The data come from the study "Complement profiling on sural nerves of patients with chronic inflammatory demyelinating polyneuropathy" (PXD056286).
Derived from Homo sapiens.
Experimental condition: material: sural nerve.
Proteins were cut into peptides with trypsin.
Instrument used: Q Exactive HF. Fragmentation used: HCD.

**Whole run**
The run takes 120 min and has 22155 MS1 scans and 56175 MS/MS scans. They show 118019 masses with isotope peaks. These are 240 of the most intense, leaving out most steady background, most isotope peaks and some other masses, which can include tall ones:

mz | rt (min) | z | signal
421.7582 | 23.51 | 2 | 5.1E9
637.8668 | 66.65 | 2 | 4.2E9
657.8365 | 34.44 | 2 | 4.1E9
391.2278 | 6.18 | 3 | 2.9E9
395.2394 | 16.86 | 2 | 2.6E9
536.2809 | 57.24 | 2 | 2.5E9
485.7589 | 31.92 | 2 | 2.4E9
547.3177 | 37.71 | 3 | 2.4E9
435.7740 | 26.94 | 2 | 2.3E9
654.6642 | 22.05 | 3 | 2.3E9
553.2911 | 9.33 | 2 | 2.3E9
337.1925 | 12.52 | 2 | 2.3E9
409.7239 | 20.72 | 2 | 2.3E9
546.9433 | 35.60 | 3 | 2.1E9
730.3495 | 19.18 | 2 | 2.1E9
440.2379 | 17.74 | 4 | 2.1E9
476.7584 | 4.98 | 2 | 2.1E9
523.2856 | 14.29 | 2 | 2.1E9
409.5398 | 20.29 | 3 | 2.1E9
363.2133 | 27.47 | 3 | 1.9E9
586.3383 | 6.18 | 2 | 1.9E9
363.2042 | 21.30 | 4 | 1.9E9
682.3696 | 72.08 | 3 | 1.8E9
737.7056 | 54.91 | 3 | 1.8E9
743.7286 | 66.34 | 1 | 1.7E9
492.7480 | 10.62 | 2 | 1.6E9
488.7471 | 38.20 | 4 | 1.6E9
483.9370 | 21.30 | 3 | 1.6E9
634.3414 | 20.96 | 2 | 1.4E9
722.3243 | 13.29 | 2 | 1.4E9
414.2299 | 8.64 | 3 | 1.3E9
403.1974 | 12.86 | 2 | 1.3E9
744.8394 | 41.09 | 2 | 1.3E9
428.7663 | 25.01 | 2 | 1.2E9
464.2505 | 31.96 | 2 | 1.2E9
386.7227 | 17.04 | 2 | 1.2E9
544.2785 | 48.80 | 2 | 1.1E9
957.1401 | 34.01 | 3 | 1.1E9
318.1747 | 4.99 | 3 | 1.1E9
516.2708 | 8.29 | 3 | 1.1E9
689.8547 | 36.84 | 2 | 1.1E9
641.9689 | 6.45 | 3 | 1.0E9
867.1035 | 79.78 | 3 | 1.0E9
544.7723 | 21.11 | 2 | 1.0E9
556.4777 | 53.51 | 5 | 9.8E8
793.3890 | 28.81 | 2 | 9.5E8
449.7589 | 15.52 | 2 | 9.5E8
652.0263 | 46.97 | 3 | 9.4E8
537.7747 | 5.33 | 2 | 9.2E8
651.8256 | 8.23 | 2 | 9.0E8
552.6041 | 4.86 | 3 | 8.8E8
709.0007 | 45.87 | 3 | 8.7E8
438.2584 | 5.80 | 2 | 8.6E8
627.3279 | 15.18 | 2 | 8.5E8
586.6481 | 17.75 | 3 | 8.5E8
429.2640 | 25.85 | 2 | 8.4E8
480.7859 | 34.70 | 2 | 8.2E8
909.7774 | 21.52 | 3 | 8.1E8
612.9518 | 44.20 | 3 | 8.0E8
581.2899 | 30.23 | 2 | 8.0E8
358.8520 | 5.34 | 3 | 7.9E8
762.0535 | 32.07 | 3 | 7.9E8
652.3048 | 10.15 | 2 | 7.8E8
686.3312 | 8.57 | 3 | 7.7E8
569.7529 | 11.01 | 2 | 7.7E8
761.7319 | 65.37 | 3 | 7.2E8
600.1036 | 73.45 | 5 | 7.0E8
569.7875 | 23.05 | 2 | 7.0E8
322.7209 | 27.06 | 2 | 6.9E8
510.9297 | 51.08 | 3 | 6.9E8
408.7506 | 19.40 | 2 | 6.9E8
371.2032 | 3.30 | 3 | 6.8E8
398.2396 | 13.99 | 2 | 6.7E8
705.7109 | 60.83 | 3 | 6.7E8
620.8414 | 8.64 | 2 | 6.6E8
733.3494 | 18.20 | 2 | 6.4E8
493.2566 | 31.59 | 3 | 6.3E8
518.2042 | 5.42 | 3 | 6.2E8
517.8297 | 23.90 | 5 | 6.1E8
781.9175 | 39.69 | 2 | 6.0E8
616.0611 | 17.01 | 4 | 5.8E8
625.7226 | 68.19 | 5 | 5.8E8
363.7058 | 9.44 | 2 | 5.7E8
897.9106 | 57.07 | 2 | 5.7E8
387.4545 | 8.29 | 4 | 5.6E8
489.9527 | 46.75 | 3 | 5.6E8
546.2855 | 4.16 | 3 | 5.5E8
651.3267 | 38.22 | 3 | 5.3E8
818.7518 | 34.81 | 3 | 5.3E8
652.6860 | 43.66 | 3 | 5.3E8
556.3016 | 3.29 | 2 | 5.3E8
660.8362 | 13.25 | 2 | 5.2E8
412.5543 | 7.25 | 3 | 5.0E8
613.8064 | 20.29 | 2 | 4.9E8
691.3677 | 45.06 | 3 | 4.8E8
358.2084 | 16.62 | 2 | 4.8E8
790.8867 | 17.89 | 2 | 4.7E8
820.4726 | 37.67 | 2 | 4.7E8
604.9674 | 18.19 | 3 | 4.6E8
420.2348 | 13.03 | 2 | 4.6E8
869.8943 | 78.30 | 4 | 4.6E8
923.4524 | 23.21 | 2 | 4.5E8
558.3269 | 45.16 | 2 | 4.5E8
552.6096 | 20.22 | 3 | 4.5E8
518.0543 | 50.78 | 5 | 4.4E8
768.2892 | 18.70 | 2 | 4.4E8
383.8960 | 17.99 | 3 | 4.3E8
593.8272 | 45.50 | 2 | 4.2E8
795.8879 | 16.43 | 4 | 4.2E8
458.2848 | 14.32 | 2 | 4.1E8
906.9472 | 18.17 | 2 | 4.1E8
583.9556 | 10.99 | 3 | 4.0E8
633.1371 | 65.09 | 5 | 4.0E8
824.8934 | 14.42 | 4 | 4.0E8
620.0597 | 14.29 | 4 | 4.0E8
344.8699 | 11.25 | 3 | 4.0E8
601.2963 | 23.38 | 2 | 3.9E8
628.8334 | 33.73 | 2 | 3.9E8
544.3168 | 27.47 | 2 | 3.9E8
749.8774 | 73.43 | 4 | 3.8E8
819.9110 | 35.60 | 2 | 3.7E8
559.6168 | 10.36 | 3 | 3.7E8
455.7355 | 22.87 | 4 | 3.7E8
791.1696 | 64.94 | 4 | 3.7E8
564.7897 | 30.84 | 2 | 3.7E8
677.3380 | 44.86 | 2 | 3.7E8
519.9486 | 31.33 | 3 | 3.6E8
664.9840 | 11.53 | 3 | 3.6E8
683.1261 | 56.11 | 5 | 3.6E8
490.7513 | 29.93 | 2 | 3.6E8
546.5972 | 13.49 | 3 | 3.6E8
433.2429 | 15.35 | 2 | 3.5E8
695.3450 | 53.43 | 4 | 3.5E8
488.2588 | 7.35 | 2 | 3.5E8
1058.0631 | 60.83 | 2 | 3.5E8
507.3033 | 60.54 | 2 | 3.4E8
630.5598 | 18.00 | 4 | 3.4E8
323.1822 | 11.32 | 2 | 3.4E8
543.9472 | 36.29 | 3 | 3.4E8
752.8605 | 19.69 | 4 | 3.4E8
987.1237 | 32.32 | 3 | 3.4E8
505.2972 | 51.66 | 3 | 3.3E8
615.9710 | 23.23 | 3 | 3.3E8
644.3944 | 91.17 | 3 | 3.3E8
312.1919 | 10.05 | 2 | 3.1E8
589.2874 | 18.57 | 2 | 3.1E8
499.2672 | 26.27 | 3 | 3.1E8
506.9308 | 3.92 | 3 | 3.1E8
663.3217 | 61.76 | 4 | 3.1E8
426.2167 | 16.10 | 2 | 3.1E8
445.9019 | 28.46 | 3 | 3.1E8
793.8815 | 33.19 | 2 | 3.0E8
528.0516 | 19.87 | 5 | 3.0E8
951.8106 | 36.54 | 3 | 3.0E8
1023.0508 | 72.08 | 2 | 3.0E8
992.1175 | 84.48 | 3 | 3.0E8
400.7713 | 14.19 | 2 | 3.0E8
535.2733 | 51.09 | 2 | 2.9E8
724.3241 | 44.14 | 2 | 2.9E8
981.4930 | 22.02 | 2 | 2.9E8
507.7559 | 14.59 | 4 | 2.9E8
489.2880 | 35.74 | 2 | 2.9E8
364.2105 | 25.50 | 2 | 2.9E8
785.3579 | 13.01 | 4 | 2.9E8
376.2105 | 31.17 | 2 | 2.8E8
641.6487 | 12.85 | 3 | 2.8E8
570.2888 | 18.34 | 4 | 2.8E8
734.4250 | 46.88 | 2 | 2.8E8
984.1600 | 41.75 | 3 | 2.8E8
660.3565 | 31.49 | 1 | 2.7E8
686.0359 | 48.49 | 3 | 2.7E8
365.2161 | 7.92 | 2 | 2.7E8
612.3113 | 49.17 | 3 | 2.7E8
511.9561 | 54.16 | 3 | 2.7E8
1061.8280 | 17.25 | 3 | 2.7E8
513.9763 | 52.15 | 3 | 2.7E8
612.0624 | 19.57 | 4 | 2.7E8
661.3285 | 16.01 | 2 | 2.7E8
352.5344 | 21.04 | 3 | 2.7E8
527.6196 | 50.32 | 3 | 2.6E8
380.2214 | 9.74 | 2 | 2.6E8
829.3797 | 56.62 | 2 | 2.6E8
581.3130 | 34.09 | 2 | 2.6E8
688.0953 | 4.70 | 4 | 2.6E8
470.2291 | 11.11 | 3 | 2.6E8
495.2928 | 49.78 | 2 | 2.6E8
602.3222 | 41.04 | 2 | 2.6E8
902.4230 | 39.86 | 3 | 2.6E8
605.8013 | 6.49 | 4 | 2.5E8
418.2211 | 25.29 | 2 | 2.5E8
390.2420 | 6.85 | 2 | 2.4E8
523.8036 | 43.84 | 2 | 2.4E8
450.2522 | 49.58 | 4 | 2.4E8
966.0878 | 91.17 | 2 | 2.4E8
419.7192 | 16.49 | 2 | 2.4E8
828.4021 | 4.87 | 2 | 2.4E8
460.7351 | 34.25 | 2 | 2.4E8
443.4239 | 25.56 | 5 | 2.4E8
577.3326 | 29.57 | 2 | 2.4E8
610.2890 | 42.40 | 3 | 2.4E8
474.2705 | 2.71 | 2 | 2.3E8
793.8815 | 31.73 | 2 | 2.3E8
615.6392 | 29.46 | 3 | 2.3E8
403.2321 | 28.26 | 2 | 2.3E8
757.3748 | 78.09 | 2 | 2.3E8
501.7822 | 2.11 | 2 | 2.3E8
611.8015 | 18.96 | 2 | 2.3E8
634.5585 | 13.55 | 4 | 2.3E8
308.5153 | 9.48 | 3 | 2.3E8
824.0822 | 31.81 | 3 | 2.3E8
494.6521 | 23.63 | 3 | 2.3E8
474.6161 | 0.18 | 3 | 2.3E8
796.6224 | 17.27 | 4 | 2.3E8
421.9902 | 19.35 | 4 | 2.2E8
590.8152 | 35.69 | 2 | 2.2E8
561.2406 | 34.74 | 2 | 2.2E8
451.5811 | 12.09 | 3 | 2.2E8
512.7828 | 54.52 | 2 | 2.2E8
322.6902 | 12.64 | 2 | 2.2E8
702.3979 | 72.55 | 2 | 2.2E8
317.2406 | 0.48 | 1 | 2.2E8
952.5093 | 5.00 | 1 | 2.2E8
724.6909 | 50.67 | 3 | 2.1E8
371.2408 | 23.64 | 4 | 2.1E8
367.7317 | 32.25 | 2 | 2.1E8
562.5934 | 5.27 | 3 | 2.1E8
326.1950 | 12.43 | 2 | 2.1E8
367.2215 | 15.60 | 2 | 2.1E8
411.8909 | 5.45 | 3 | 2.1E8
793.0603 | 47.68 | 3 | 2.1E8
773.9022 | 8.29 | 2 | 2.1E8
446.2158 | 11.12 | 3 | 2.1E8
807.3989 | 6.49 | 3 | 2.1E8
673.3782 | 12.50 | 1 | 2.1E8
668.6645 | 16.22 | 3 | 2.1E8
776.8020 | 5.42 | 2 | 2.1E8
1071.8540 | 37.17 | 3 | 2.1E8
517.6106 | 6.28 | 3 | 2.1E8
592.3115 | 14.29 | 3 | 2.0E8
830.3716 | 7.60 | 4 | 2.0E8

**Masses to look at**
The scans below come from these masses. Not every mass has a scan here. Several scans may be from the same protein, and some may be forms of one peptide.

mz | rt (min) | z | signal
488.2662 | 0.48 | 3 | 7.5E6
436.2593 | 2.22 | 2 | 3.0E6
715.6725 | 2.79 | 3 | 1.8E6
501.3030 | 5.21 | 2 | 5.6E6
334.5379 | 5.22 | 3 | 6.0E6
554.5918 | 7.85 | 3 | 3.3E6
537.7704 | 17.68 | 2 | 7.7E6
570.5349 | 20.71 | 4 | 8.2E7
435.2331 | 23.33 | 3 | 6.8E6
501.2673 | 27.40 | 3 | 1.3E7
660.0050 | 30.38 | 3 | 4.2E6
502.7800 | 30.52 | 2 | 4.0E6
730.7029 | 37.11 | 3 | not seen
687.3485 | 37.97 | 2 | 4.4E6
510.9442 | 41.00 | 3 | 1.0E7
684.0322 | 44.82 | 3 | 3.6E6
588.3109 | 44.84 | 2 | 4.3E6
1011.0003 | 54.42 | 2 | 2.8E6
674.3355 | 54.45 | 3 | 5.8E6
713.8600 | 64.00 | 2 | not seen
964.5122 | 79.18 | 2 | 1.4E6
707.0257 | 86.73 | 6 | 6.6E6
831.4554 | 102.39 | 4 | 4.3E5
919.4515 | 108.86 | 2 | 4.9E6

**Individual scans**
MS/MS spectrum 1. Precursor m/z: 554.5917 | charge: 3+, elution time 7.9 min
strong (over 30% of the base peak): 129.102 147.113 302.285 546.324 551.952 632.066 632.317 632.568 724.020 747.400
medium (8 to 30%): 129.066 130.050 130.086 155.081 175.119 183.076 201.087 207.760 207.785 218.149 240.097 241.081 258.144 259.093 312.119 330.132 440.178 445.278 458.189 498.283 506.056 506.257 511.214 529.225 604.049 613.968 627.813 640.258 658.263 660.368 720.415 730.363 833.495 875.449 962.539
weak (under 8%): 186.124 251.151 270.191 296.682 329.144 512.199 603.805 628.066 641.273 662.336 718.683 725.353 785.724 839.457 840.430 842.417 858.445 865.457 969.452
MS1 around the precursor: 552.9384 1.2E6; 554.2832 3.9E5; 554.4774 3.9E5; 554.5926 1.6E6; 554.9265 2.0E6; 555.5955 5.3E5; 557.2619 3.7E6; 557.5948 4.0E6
Peak labels: y1 (147.113) | y2 (218.149) | y4 (445.278) | y5 (546.324) | y6 (660.368) | y7 (747.400) | y8 (875.449) | b3 (329.144) | b4 (458.189) | b5 (529.225) | b6 (658.263) | y1-H2O (129.102) | y1-NH3 (130.086) | y7-NH3 (730.363) | b2-NH3 (183.076) | b3-NH3 (312.119) | b4-H2O (440.178) | b5-H2O (511.214) | b5-NH3 (512.199) | b6-H2O (640.258) | int(AEE) (330.132)
Call: QAEEAEEQSNTNLAK (0.99)
From: Myosin-2 (MYH2, Q9UKX2)
Looks chimeric with: RLPPQQIEK, charge 2, m/z 554.83; its peaks: b2 (270.191) | b6 (720.415) | b7 (833.495) | y7 (839.457) | b8 (962.539)

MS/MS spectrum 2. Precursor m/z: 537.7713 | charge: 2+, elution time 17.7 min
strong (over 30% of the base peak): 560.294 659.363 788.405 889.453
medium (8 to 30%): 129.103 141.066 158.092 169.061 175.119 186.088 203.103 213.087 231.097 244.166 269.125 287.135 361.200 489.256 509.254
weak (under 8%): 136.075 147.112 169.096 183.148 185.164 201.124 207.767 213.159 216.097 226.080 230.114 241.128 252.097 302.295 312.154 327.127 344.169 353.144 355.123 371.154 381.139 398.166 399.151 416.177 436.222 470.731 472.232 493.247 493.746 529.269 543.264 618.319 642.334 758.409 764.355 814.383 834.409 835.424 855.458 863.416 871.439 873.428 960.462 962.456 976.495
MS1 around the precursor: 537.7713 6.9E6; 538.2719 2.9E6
Peak labels: y1 (175.119) | y2 (361.200) | y3 (489.256) | y4 (560.294) | y5 (659.363) | y6 (788.405) | y7 (889.453) | b2 (186.088) | b3 (287.135) | b4 (416.177) | y2-NH3 (344.169) | y3-NH3 (472.232) | y4-NH3 (543.264) | y5-NH3 (642.334) | y7-H2O (871.439) | y7-H2O^2 (436.222) | y8-H2O^2 (493.247) | b2-NH3 (169.061) | b3-H2O (269.125) | b4-H2O (398.166) | b4-NH3 (399.151) | a2 (158.092) | int(TE-CO) (203.103) | int(TE-H2O) (213.087) | int(NT) (216.097) | int(TE) (231.097) | y8-H2O^2 13C (493.746)
Call: ANTEVAQWR (0.99)
From: Myosin-2 (MYH2, Q9UKX2)

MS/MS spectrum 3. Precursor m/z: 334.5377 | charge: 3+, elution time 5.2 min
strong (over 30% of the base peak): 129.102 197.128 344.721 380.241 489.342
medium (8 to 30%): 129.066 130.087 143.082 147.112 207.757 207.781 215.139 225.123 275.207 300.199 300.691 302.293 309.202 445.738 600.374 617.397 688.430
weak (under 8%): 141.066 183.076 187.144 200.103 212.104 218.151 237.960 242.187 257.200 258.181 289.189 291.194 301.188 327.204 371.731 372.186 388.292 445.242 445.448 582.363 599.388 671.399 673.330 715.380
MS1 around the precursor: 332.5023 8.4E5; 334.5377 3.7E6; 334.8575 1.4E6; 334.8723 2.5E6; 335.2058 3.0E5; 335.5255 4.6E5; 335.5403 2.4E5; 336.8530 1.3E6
Peak labels: y1 (147.112) | y2 (275.207) | y3 (388.292) | y4 (489.342) | y5 (617.397) | y5^2 (309.202) | y6 (688.430) | y6^2 (344.721) | y7^2 (380.241) | y1-H2O (129.102) | y1-NH3 (130.087) | y2-NH3 (258.181) | y5-H2O (599.388) | y5-NH3 (600.374) | y5-H2O^2 (300.199) | y5-NH3^2 (300.691) | y6-NH3 (671.399) | y7-NH3^2 (371.731) | b2-H2O (225.123) | a2 (215.139) | int(AA) (143.082) | int(AQ) (200.103) | int(IK) (242.187) | int(AAQT) (372.186)
Call: ELAAQTIKK (0.99)
From: Inter-alpha-trypsin inhibitor heavy chain H1 (ITIH1, P19827)

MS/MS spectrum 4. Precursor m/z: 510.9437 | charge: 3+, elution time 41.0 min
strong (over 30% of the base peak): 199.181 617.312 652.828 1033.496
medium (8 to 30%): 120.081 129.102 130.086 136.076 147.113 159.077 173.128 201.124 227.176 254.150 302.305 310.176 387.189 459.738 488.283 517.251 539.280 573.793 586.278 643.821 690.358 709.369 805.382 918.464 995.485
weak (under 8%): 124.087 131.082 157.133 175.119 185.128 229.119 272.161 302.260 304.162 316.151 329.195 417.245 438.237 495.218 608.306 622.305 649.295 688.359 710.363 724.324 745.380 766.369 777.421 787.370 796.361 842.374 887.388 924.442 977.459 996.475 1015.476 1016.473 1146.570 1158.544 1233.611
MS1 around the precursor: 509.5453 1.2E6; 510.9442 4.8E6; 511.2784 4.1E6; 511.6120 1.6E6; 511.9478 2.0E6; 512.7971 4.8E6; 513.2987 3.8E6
Peak labels: -
Call: no reliable match

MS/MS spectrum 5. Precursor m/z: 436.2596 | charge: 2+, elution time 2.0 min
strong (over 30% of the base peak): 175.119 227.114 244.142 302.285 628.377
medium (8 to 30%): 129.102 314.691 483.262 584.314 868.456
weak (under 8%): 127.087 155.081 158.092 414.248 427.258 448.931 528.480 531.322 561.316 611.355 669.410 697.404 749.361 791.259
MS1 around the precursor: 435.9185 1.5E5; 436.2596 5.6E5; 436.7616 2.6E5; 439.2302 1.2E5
Peak labels: y1 (175.119) | y5 (531.322) | y6 (628.377) | y6^2 (314.691) | b2 (244.142) | b5 (483.262) | b6 (584.314) | b7 (697.404) | y1-NH3 (158.092) | y6-NH3 (611.355) | b2-NH3 (227.114) | parent-H2O^2 (427.258)
Call: SRPAATLR (0.99)
From: Cell adhesion molecule 4 (CADM4, Q8NFZ8)

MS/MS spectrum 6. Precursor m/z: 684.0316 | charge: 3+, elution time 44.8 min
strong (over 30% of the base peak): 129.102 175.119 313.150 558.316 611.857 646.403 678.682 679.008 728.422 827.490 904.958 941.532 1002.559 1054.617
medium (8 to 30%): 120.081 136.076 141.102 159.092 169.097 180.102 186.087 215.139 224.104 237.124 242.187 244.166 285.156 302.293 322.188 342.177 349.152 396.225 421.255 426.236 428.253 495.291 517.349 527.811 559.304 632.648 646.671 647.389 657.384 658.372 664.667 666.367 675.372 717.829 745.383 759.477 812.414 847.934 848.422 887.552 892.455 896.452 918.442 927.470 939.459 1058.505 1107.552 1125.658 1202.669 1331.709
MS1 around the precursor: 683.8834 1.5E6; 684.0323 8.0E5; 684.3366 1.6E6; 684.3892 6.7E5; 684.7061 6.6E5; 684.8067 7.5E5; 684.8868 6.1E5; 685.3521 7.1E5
Peak labels: y1 (175.119) | y4 (517.349) | y6 (759.477) | y8 (1002.559) | y9^2 (558.316) | y10 (1202.669) | y11 (1331.709) | y11^2 (666.367) | y13^2 (812.414) | y14^2 (847.934) | y15^2 (904.958) | b2 (242.187) | b7 (848.422) | y15-NH3^2 (896.452) | int(NAY) (349.152) | imm(Y) (136.076)
Call: IKNAYEESLDQLETLKR (0.99)
From: Myosin-2 (MYH2, Q9UKX2) (or a close relative)
Looks chimeric with: GSPAINVAVHVFR, charge 2, m/z 683.88; its peaks: b4 (313.150) | y2 (322.188) | y3 (421.255) | b5 (426.236) | y5 (657.384) | y6 (728.422) | y7 (827.490) | y8 (941.532) | y9 (1054.617) | y10 (1125.658)

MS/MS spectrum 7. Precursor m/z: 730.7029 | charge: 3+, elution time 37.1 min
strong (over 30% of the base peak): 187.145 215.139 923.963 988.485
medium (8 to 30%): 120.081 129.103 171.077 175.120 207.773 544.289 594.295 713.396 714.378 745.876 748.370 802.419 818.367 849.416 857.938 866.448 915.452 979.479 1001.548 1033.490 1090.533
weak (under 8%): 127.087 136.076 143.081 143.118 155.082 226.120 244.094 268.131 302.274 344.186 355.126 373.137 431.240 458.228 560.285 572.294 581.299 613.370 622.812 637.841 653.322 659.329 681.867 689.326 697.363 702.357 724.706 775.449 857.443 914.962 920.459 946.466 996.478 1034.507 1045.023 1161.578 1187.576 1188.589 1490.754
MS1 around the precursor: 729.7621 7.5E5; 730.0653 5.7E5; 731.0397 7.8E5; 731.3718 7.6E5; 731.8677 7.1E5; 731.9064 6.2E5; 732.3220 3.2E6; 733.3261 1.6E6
Peak labels: y1 (175.120) | y3 (431.240) | y4 (560.285) | y5 (689.326) | y6 (818.367) | y7 (946.466) | y8 (1033.490) | y9 (1161.578) | y9^2 (581.299) | y10^2 (637.841) | y11^2 (702.357) | y12 (1490.754) | y12^2 (745.876) | y13^2 (802.419) | y14^2 (866.448) | y15^2 (923.963) | y16^2 (988.485) | y16^3 (659.329) | y17^2 (1045.023) | b2 (215.139) | b3 (344.186) | b11^2 (622.812) | y9-H2O^2 (572.294) | y14-H2O^2 (857.443) | y14-NH3^2 (857.938) | y15-H2O^2 (914.962) | y15-NH3^2 (915.452) | y16-H2O^2 (979.479) | a2 (187.145) | parent-H2O^3 (724.706) | int(DQ) (244.094) | int(EDQ-H2O) (355.126) | int(EDQ) (373.137) | int(QLSE) (458.228)
Call: TLEDQLSELKSKEEEQQR (0.99)
From: Myosin-2 (MYH2, Q9UKX2)

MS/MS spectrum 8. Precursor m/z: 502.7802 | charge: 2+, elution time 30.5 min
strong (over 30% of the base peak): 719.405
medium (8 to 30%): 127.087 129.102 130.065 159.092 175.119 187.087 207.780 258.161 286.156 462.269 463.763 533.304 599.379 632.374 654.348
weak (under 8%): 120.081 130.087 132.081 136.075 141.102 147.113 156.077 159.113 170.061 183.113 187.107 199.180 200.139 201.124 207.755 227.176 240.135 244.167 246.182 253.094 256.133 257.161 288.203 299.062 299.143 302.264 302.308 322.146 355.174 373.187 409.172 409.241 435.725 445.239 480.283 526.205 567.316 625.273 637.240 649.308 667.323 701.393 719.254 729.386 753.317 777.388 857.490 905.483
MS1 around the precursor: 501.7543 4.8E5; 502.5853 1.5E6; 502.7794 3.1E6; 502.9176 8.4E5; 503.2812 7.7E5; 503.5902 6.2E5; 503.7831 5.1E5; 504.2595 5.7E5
Peak labels: y1 (175.119) | y4 (462.269) | y5 (533.304) | y6 (632.374) | y7 (719.405) | y8 (905.483) | b2 (286.156) | b3 (373.187) | y2-NH3 (257.161) | y4-NH3 (445.239) | y7-H2O (701.393) | b3-H2O (355.174) | a2 (258.161) | int(SV-CO) (159.113) | int(TV-H2O) (183.113) | int(SV) (187.107) | int(TV) (201.124) | imm(W) (159.092)
Call: VWSVASTVR (0.99)
From: Cell adhesion molecule 4 (CADM4, Q8NFZ8)

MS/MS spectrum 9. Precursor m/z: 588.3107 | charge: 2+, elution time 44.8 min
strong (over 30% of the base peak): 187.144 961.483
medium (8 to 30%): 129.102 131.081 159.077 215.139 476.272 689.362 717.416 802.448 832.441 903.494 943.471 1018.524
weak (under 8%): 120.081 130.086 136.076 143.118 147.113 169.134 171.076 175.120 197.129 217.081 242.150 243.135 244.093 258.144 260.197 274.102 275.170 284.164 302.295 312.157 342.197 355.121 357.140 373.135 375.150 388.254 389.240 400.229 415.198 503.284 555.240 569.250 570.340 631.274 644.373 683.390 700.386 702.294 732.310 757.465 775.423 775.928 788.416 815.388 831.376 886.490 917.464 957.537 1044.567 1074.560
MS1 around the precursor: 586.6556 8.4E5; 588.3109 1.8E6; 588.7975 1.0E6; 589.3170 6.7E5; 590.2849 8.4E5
Peak labels: y1 (147.113) | y2 (260.197) | y3 (389.240) | y4 (476.272) | y6 (717.416) | y7 (832.441) | y8 (961.483) | y9 (1074.560) | b2 (215.139) | y1-H2O (129.102) | y1-NH3 (130.086) | y6-NH3 (700.386) | y8-H2O (943.471) | b2-H2O (197.129) | a2 (187.144) | int(SE) (217.081) | int(QL) (242.150) | int(LE) (243.135) | int(DQ) (244.093) | int(EDQ) (373.135)
Call: TLEDQLSELK (0.50); else TLEDQLSEIK (0.50)
The sequence fits with Ile and with Leu.
From: Myosin-2 (MYH2, Q9UKX2) (or a close relative)
Looks chimeric with: SADTLWDIQK, charge 2, m/z 588.80; its peaks: b2 (159.077) | b3 (274.102) | y2 (275.170) | b4 (375.150) | y3 (388.254) | y4 (503.284) | y5 (689.362) | y6 (802.448) | y7 (903.494) | y8 (1018.524)

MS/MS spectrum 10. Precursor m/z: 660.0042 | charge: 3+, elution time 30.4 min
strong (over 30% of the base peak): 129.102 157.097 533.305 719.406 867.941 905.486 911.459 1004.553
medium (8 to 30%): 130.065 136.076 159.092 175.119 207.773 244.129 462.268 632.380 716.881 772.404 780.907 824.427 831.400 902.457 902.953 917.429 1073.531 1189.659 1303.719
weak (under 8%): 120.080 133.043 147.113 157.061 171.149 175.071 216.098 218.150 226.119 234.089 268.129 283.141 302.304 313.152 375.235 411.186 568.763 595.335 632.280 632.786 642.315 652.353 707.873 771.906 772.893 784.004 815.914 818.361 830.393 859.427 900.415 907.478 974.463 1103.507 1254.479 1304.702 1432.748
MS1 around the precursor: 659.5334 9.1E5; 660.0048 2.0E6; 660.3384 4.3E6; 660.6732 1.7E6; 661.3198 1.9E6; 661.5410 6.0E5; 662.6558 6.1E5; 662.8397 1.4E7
Relative to scan 8, this peptide measures about 973.44 Da heavier. Shared peaks include scan 8's y1, y4, y5, y7 and y8.
Peak labels: y1 (175.119) | y3 (375.235) | y4 (462.268) | y5 (533.305) | y7 (719.406) | y8 (905.486) | y9 (1004.553) | y11 (1189.659) | y11^2 (595.335) | y12 (1303.719) | y13 (1432.748) | y13^2 (716.881) | y14^2 (780.907) | y15^2 (824.427) | y16^2 (867.941) | y17^2 (911.459) | b2 (157.097) | b3 (244.129) | b10 (974.463) | b11 (1073.531) | y13-H2O^2 (707.873) | y14-H2O^2 (771.906) | y14-NH3^2 (772.404) | y15-NH3^2 (815.914) | y16-NH3^2 (859.427) | y17-NH3^2 (902.953) | b3-H2O (226.119) | b4-H2O (313.152) | a2 (129.102) | int(SS-H2O) (157.061) | int(SS) (175.071) | int(SQ) (216.098) | imm(W) (159.092)
Call: GVSSSQENGKVWSVASTVR (0.99)
From: Cell adhesion molecule 4 (CADM4, Q8NFZ8)

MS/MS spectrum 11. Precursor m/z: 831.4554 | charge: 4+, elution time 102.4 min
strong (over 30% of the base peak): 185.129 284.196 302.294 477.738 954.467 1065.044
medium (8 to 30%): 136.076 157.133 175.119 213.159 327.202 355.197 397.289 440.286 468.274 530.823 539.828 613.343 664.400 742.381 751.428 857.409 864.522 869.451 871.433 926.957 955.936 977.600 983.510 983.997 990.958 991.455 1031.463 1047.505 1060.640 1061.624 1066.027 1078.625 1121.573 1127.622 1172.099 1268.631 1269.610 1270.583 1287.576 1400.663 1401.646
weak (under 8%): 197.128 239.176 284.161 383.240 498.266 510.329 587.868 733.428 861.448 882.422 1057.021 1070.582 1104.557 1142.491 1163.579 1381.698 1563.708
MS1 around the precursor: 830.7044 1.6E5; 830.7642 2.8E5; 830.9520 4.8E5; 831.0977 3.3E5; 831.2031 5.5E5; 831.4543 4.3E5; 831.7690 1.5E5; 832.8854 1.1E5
Peak labels: -
Call: not identified
Seems to contain ions of: LPSGLPVSLLTLYLDNNKISNIPDEYFKR, charge 4, m/z 830.70; its peaks: y1 (175.119) | b4 (355.197) | y4 (613.343) | b7 (664.400) | b9 (864.522) | y7 (954.467) | b10 (977.600) | y10 (1268.631)

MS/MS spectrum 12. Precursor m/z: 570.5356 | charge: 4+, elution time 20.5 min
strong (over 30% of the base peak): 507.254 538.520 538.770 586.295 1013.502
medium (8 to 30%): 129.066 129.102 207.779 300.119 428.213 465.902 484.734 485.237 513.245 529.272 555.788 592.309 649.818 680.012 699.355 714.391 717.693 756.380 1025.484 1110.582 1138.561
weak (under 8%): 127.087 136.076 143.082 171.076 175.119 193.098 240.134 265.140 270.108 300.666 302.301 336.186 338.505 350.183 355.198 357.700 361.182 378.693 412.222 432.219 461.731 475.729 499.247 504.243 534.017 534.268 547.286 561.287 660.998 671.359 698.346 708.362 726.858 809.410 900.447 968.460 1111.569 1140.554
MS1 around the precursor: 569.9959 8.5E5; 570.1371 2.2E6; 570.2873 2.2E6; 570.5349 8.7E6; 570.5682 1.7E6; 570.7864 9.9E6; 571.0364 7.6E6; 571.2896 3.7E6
Peak labels: y1 (175.119) | y3 (361.182) | y5 (529.272) | y5^2 (265.140) | y6 (586.295) | y7 (714.391) | y7^2 (357.700) | y22^3 (717.693) | y22^4 (538.520) | y23^2 (1111.569) | b2 (129.066) | y22^4 13C (538.770)
Call: GAPGNRGFP(+15.99)GQDGLAGPKGAPGER (0.15); else GAP(+15.99)GNRGFPGQDGLAGPKGAPGER (0.15); else GAPGNRGFPGQDGLAGP(+15.99)KGAPGER (0.05)
Same sequence; the site is what is uncertain.
From: Collagen alpha-1(II) chain (COL2A1, P02458), if the peptide is right

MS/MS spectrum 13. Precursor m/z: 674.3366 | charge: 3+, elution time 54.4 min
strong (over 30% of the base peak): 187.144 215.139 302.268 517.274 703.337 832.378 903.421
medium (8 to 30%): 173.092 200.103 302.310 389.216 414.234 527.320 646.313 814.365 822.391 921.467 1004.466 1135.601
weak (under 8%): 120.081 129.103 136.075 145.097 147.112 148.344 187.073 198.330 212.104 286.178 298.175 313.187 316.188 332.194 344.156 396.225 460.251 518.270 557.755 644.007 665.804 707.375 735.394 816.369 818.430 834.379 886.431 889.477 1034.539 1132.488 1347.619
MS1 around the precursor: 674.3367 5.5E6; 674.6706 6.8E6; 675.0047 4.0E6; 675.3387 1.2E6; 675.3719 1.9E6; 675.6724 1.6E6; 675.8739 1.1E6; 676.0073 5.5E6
Peak labels: y1 (147.112) | y4 (332.194) | y5 (389.216) | y6 (460.251) | y7 (517.274) | y8 (646.313) | y9 (703.337) | y10 (832.378) | y11 (903.421) | y12 (1004.466) | y16 (1347.619) | b2 (215.139) | b3 (286.178) | b4 (414.234) | b5 (527.320) | b8 (818.430) | b9 (889.477) | y1-H2O (129.103) | y10-H2O (814.365) | y13-H2O^2 (557.755) | y16-NH3^2 (665.804) | b4-H2O (396.225) | a2 (187.144) | int(TA-CO) (145.097) | int(TA) (173.092) | int(EG) (187.073) | int(AQ) (200.103) | int(LAQ) (313.187) | int(SGAQ) (344.156) | imm(F) (120.081)
Call: TLAQLFSGAQTAEGEGAGGGAK (0.99)
From: Myosin-2 (MYH2, Q9UKX2)

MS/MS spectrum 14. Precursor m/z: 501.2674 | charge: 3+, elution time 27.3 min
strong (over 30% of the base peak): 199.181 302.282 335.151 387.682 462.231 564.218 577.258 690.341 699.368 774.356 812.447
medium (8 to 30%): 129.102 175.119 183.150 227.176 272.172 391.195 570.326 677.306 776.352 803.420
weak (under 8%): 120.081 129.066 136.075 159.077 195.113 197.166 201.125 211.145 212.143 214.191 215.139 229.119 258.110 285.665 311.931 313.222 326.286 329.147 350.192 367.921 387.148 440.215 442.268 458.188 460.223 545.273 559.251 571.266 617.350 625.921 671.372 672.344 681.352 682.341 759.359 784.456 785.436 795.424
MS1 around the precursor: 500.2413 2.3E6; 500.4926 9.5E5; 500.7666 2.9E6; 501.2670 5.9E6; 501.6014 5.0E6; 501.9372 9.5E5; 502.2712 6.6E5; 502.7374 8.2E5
Peak labels: y1 (175.119) | y3 (391.195) | y4 (462.231) | y5 (577.258) | y6 (690.341) | y7 (803.420) | b3 (313.222) | b4 (442.268) | b5 (570.326) | b5^2 (285.665) | b6 (699.368) | b6^2 (350.192) | b7 (812.447) | y5-H2O (559.251) | y6-H2O (672.344) | b6-H2O (681.352) | b6-NH3 (682.341) | b7-NH3 (795.424) | a2 (214.191) | a6 (671.372) | a7 (784.456) | int(AS) (159.077) | int(LL-CO) (199.181) | int(LD-CO) (201.125) | int(LL) (227.176) | int(LD) (229.119) | int(EQ) (258.110) | int(AEQ) (329.147) | int(EQE) (387.148) | int(AEQE) (458.188)
Call: KIAEQELLDASER (0.99)
From: Myosin-2 (MYH2, Q9UKX2) (or a close relative)

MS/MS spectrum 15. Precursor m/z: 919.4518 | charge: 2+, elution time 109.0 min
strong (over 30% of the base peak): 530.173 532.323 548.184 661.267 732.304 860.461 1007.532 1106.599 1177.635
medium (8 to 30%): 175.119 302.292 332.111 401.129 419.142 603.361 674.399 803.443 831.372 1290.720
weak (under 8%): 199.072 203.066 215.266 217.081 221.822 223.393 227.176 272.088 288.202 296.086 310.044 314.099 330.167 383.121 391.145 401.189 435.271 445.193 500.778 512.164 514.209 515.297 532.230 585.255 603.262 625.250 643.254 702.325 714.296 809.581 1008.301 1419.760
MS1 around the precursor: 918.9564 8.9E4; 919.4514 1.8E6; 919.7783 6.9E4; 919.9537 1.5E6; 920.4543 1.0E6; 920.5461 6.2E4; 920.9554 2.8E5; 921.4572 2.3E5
Peak labels: y1 (175.119) | y2 (288.202) | y3 (435.271) | y4 (532.323) | y5 (603.361) | y6 (674.399) | y7 (803.443) | y8 (860.461) | y9 (1007.532) | y10 (1106.599) | y11 (1177.635) | y12 (1290.720) | y13 (1419.760) | b2 (217.081) | b3 (332.111) | b4 (419.142) | b5 (548.184) | b6 (661.267) | b7 (732.304) | b8 (831.372) | y4-NH3 (515.297) | b2-H2O (199.072) | b3-H2O (314.099) | b4-H2O (401.129) | b5-H2O (530.173) | b6-H2O (643.254) | b7-H2O (714.296) | a4 (391.145) | int(SD) (203.066) | int(SEL) (330.167) | int(DSEL) (445.193)
Call: (+42.01)-SSDSELAVFGEAAPFLR (0.99)
From: Myosin-2 (MYH2, Q9UKX2)

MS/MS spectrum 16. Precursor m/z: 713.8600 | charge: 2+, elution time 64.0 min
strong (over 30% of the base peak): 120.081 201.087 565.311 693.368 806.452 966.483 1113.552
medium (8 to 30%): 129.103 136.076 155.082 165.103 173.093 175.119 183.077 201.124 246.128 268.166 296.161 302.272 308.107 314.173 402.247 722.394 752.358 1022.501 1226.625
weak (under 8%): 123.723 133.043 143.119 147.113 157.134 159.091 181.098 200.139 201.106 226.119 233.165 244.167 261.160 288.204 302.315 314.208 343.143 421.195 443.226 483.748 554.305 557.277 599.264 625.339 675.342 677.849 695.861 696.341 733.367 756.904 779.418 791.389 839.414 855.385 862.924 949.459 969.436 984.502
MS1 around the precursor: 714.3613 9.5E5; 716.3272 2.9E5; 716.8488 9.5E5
Peak labels: y1 (175.119) | y2 (288.204) | y3 (402.247) | y4 (565.311) | y5 (693.368) | y6 (806.452) | y7 (966.483) | y7^2 (483.748) | y8 (1113.552) | y8^2 (557.277) | y9 (1226.625) | b2 (201.087) | b3 (314.173) | y7-NH3 (949.459) | b2-H2O (183.077) | b3-H2O (296.161) | b4-H2O (443.226) | a2 (173.093) | int(IF-CO) (233.165) | int(IF) (261.160) | int(FC(+57.02)) (308.107) | imm(F) (120.081) | imm(C(cam)) (133.043) | imm(Y) (136.076)
Call: EAIFC(+57.02)IQYNIR (0.99)
From: Myosin-2 (MYH2, Q9UKX2)

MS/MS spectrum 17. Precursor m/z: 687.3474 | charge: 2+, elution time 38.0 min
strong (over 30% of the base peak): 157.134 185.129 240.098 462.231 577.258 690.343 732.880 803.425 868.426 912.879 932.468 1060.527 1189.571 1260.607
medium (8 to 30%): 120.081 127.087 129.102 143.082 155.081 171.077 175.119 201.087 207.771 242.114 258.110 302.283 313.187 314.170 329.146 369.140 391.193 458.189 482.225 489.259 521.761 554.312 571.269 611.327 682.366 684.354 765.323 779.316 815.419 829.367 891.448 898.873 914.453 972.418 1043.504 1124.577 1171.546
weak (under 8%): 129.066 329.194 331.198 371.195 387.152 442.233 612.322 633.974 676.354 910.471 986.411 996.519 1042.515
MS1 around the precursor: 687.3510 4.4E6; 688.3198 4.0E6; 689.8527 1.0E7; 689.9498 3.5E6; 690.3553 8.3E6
Relative to scan 14, this peptide measures about 128.10 Da lighter. Shared peaks include scan 14's y1, y3, y4, y5, y6 and y7. Shifted by that mass: scan 14's b3 to 185.129 (b2 here), b4 to 314.170 (b3 here), b5 to 442.233 (b4 here), b6 to 571.269 (b5 here), b7 to 684.354 (b6 here).
Peak labels: y1 (175.119) | y3 (391.193) | y4 (462.231) | y5 (577.258) | y6 (690.343) | y7 (803.425) | y8 (932.468) | y9 (1060.527) | y10 (1189.571) | y11 (1260.607) | b2 (185.129) | b3 (314.170) | b4 (442.233) | b5 (571.269) | b6 (684.354) | y8-H2O (914.453) | y9-H2O (1042.515) | y9-NH3 (1043.504) | y9-H2O^2 (521.761) | a2 (157.134) | int(AE) (201.087) | int(EQ-H2O) (240.098) | int(EQ) (258.110) | int(AEQ) (329.146) | int(EQE-H2O) (369.140) | int(QEL) (371.195) | int(EQE) (387.152) | int(AEQE) (458.189)
Call: IAEQELLDASER (0.99)
From: Myosin-2 (MYH2, Q9UKX2) (or a close relative)

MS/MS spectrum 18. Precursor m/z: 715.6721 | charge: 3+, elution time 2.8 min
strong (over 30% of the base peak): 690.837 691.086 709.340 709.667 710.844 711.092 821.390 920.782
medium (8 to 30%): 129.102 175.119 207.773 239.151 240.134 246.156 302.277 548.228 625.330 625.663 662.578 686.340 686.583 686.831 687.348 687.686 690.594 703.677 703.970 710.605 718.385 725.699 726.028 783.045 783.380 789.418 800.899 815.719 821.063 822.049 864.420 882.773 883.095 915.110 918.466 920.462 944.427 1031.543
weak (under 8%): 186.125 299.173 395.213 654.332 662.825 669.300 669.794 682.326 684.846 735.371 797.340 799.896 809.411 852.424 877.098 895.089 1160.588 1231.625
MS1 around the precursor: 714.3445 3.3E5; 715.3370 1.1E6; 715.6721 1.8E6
Peak labels: y1 (175.119) | y2 (246.156) | y6 (718.385) | y7 (789.418) | y7^2 (395.213) | y8 (918.466) | y9 (1031.543) | y10 (1160.588) | y11 (1231.625) | y12^2 (684.846) | y13^2 (735.371) | y14^2 (799.896) | y15^2 (864.420) | y16^2 (944.427) | b2-H2O (239.151) | b2-NH3 (240.134) | b9-H2O^2 (548.228) | b11-H2O^2 (669.300) | b11-NH3^2 (669.794) | parent-H2O^3 (709.340) | parent-NH3^3 (709.667)
Call: QKC(+57.02)EETHAELEASQKEAR selected as M+1 (0.99)
From: Myosin-2 (MYH2, Q9UKX2)

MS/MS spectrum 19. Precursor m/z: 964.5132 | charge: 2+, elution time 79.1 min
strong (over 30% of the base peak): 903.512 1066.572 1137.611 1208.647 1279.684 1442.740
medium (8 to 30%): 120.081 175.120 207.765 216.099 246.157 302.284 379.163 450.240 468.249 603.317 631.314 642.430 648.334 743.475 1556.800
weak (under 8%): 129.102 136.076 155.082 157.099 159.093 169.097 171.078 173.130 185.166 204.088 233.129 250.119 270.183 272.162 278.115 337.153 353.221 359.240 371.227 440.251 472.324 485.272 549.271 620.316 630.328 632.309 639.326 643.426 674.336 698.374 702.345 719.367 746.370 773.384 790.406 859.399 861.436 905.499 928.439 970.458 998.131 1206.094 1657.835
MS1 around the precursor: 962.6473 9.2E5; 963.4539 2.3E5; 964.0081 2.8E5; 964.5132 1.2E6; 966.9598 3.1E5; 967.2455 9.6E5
Peak labels: -
Call: no reliable match
Seems to contain ions of: VGLTNYAAAYC(+57.02)TGLLLAR, charge 2, m/z 964.01; its peaks: b2 (157.099) | y1 (175.120) | y2 (246.157) | b3 (270.183) | y3 (359.240) | b4 (371.227) | y4 (472.324) | b5 (485.272) | y6 (642.430) | b6 (648.334) | y7 (743.475) | b8 (790.406) | y8 (903.512) | y9 (1066.572) | y10 (1137.611) | y11 (1208.647) | y12 (1279.684) | y13 (1442.740) | y15 (1657.835)

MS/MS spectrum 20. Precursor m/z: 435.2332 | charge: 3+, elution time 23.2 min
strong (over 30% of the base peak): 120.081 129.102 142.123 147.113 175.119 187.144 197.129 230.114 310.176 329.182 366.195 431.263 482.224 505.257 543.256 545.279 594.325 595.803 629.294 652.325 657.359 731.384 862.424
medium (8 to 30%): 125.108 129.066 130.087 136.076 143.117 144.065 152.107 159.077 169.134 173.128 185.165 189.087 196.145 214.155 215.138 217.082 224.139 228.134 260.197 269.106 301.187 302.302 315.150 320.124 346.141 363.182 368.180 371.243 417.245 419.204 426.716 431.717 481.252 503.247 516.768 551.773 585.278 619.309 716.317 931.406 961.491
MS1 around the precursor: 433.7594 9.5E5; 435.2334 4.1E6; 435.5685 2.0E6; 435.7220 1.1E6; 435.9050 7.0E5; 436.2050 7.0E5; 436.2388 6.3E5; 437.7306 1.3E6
Peak labels: y1 (147.113) | y2 (260.197) | y4 (431.263) | y5 (594.325) | y6 (731.384) | y6^2 (366.195) | y7 (862.424) | y7^2 (431.717) | y8 (961.491) | y8^2 (481.252) | y9^2 (516.768) | y10^2 (545.279) | y11^2 (595.803) | b2 (215.138) | y1-H2O (129.102) | y1-NH3 (130.087) | b2-H2O (197.129) | a2 (187.144) | int(GAV) (228.134) | int(TGA) (230.114) | int(TGAV) (329.182) | imm(Y) (136.076)
Call: LTGAVMHYGNLK (0.99)
From: Myosin-2 (MYH2, Q9UKX2)

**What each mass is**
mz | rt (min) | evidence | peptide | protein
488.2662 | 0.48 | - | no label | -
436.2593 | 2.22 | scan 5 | SRPAATLR | CADM4
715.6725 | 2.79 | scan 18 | QKC(+57.02)EETHAELEASQKEAR selected as M+1 | MYH2
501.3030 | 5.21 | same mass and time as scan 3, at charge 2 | ELAAQTIKK | ITIH1
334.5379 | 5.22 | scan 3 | ELAAQTIKK | ITIH1
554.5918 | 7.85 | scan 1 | QAEEAEEQSNTNLAK | MYH2
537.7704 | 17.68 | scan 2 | ANTEVAQWR | MYH2
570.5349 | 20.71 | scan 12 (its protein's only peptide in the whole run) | GAPGNRGFP(+15.99)GQDGLAGPKGAPGER (only a guess) | COL2A1, if the peptide is right (rests on one peptide)
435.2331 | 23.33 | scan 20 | LTGAVMHYGNLK | MYH2
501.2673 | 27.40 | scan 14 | KIAEQELLDASER | MYH2 (or a close relative)
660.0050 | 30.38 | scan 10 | GVSSSQENGKVWSVASTVR | CADM4
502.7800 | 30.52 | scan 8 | VWSVASTVR | CADM4
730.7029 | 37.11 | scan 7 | TLEDQLSELKSKEEEQQR | MYH2
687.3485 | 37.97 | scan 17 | IAEQELLDASER | MYH2 (or a close relative)
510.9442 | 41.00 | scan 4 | no label | -
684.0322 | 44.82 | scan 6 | IKNAYEESLDQLETLKR | MYH2 (or a close relative)
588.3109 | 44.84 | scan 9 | TLEDQLSELK (I or L uncertain) | MYH2 (or a close relative)
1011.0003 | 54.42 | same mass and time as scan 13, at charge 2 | TLAQLFSGAQTAEGEGAGGGAK | MYH2
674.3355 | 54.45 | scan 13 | TLAQLFSGAQTAEGEGAGGGAK | MYH2
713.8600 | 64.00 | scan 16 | EAIFC(+57.02)IQYNIR | MYH2
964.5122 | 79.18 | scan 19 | no label | -
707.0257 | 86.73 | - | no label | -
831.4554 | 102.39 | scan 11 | no label | -
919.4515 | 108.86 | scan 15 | (+42.01)-SSDSELAVFGEAAPFLR | MYH2

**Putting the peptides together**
- Scans 1, 2, 6, 7, 9, 13, 14, 15, 16, 17, 18 and 20: 12 peptides of Myosin-2 (MYH2, Q9UKX2). These scans cover residues 2-18, 355-366, 619-640, 815-825, 1257-1274, 1370-1378, 1464-1481, 1490-1506, 1706-1718 and 1887-1901 of its 1941 residues. 4 of the peptides could also come from a close relative.
- Scans 5, 8 and 10: 3 peptides of Cell adhesion molecule 4 (CADM4, Q8NFZ8). These scans cover residues 150-157 and 167-185 of its 388 residues.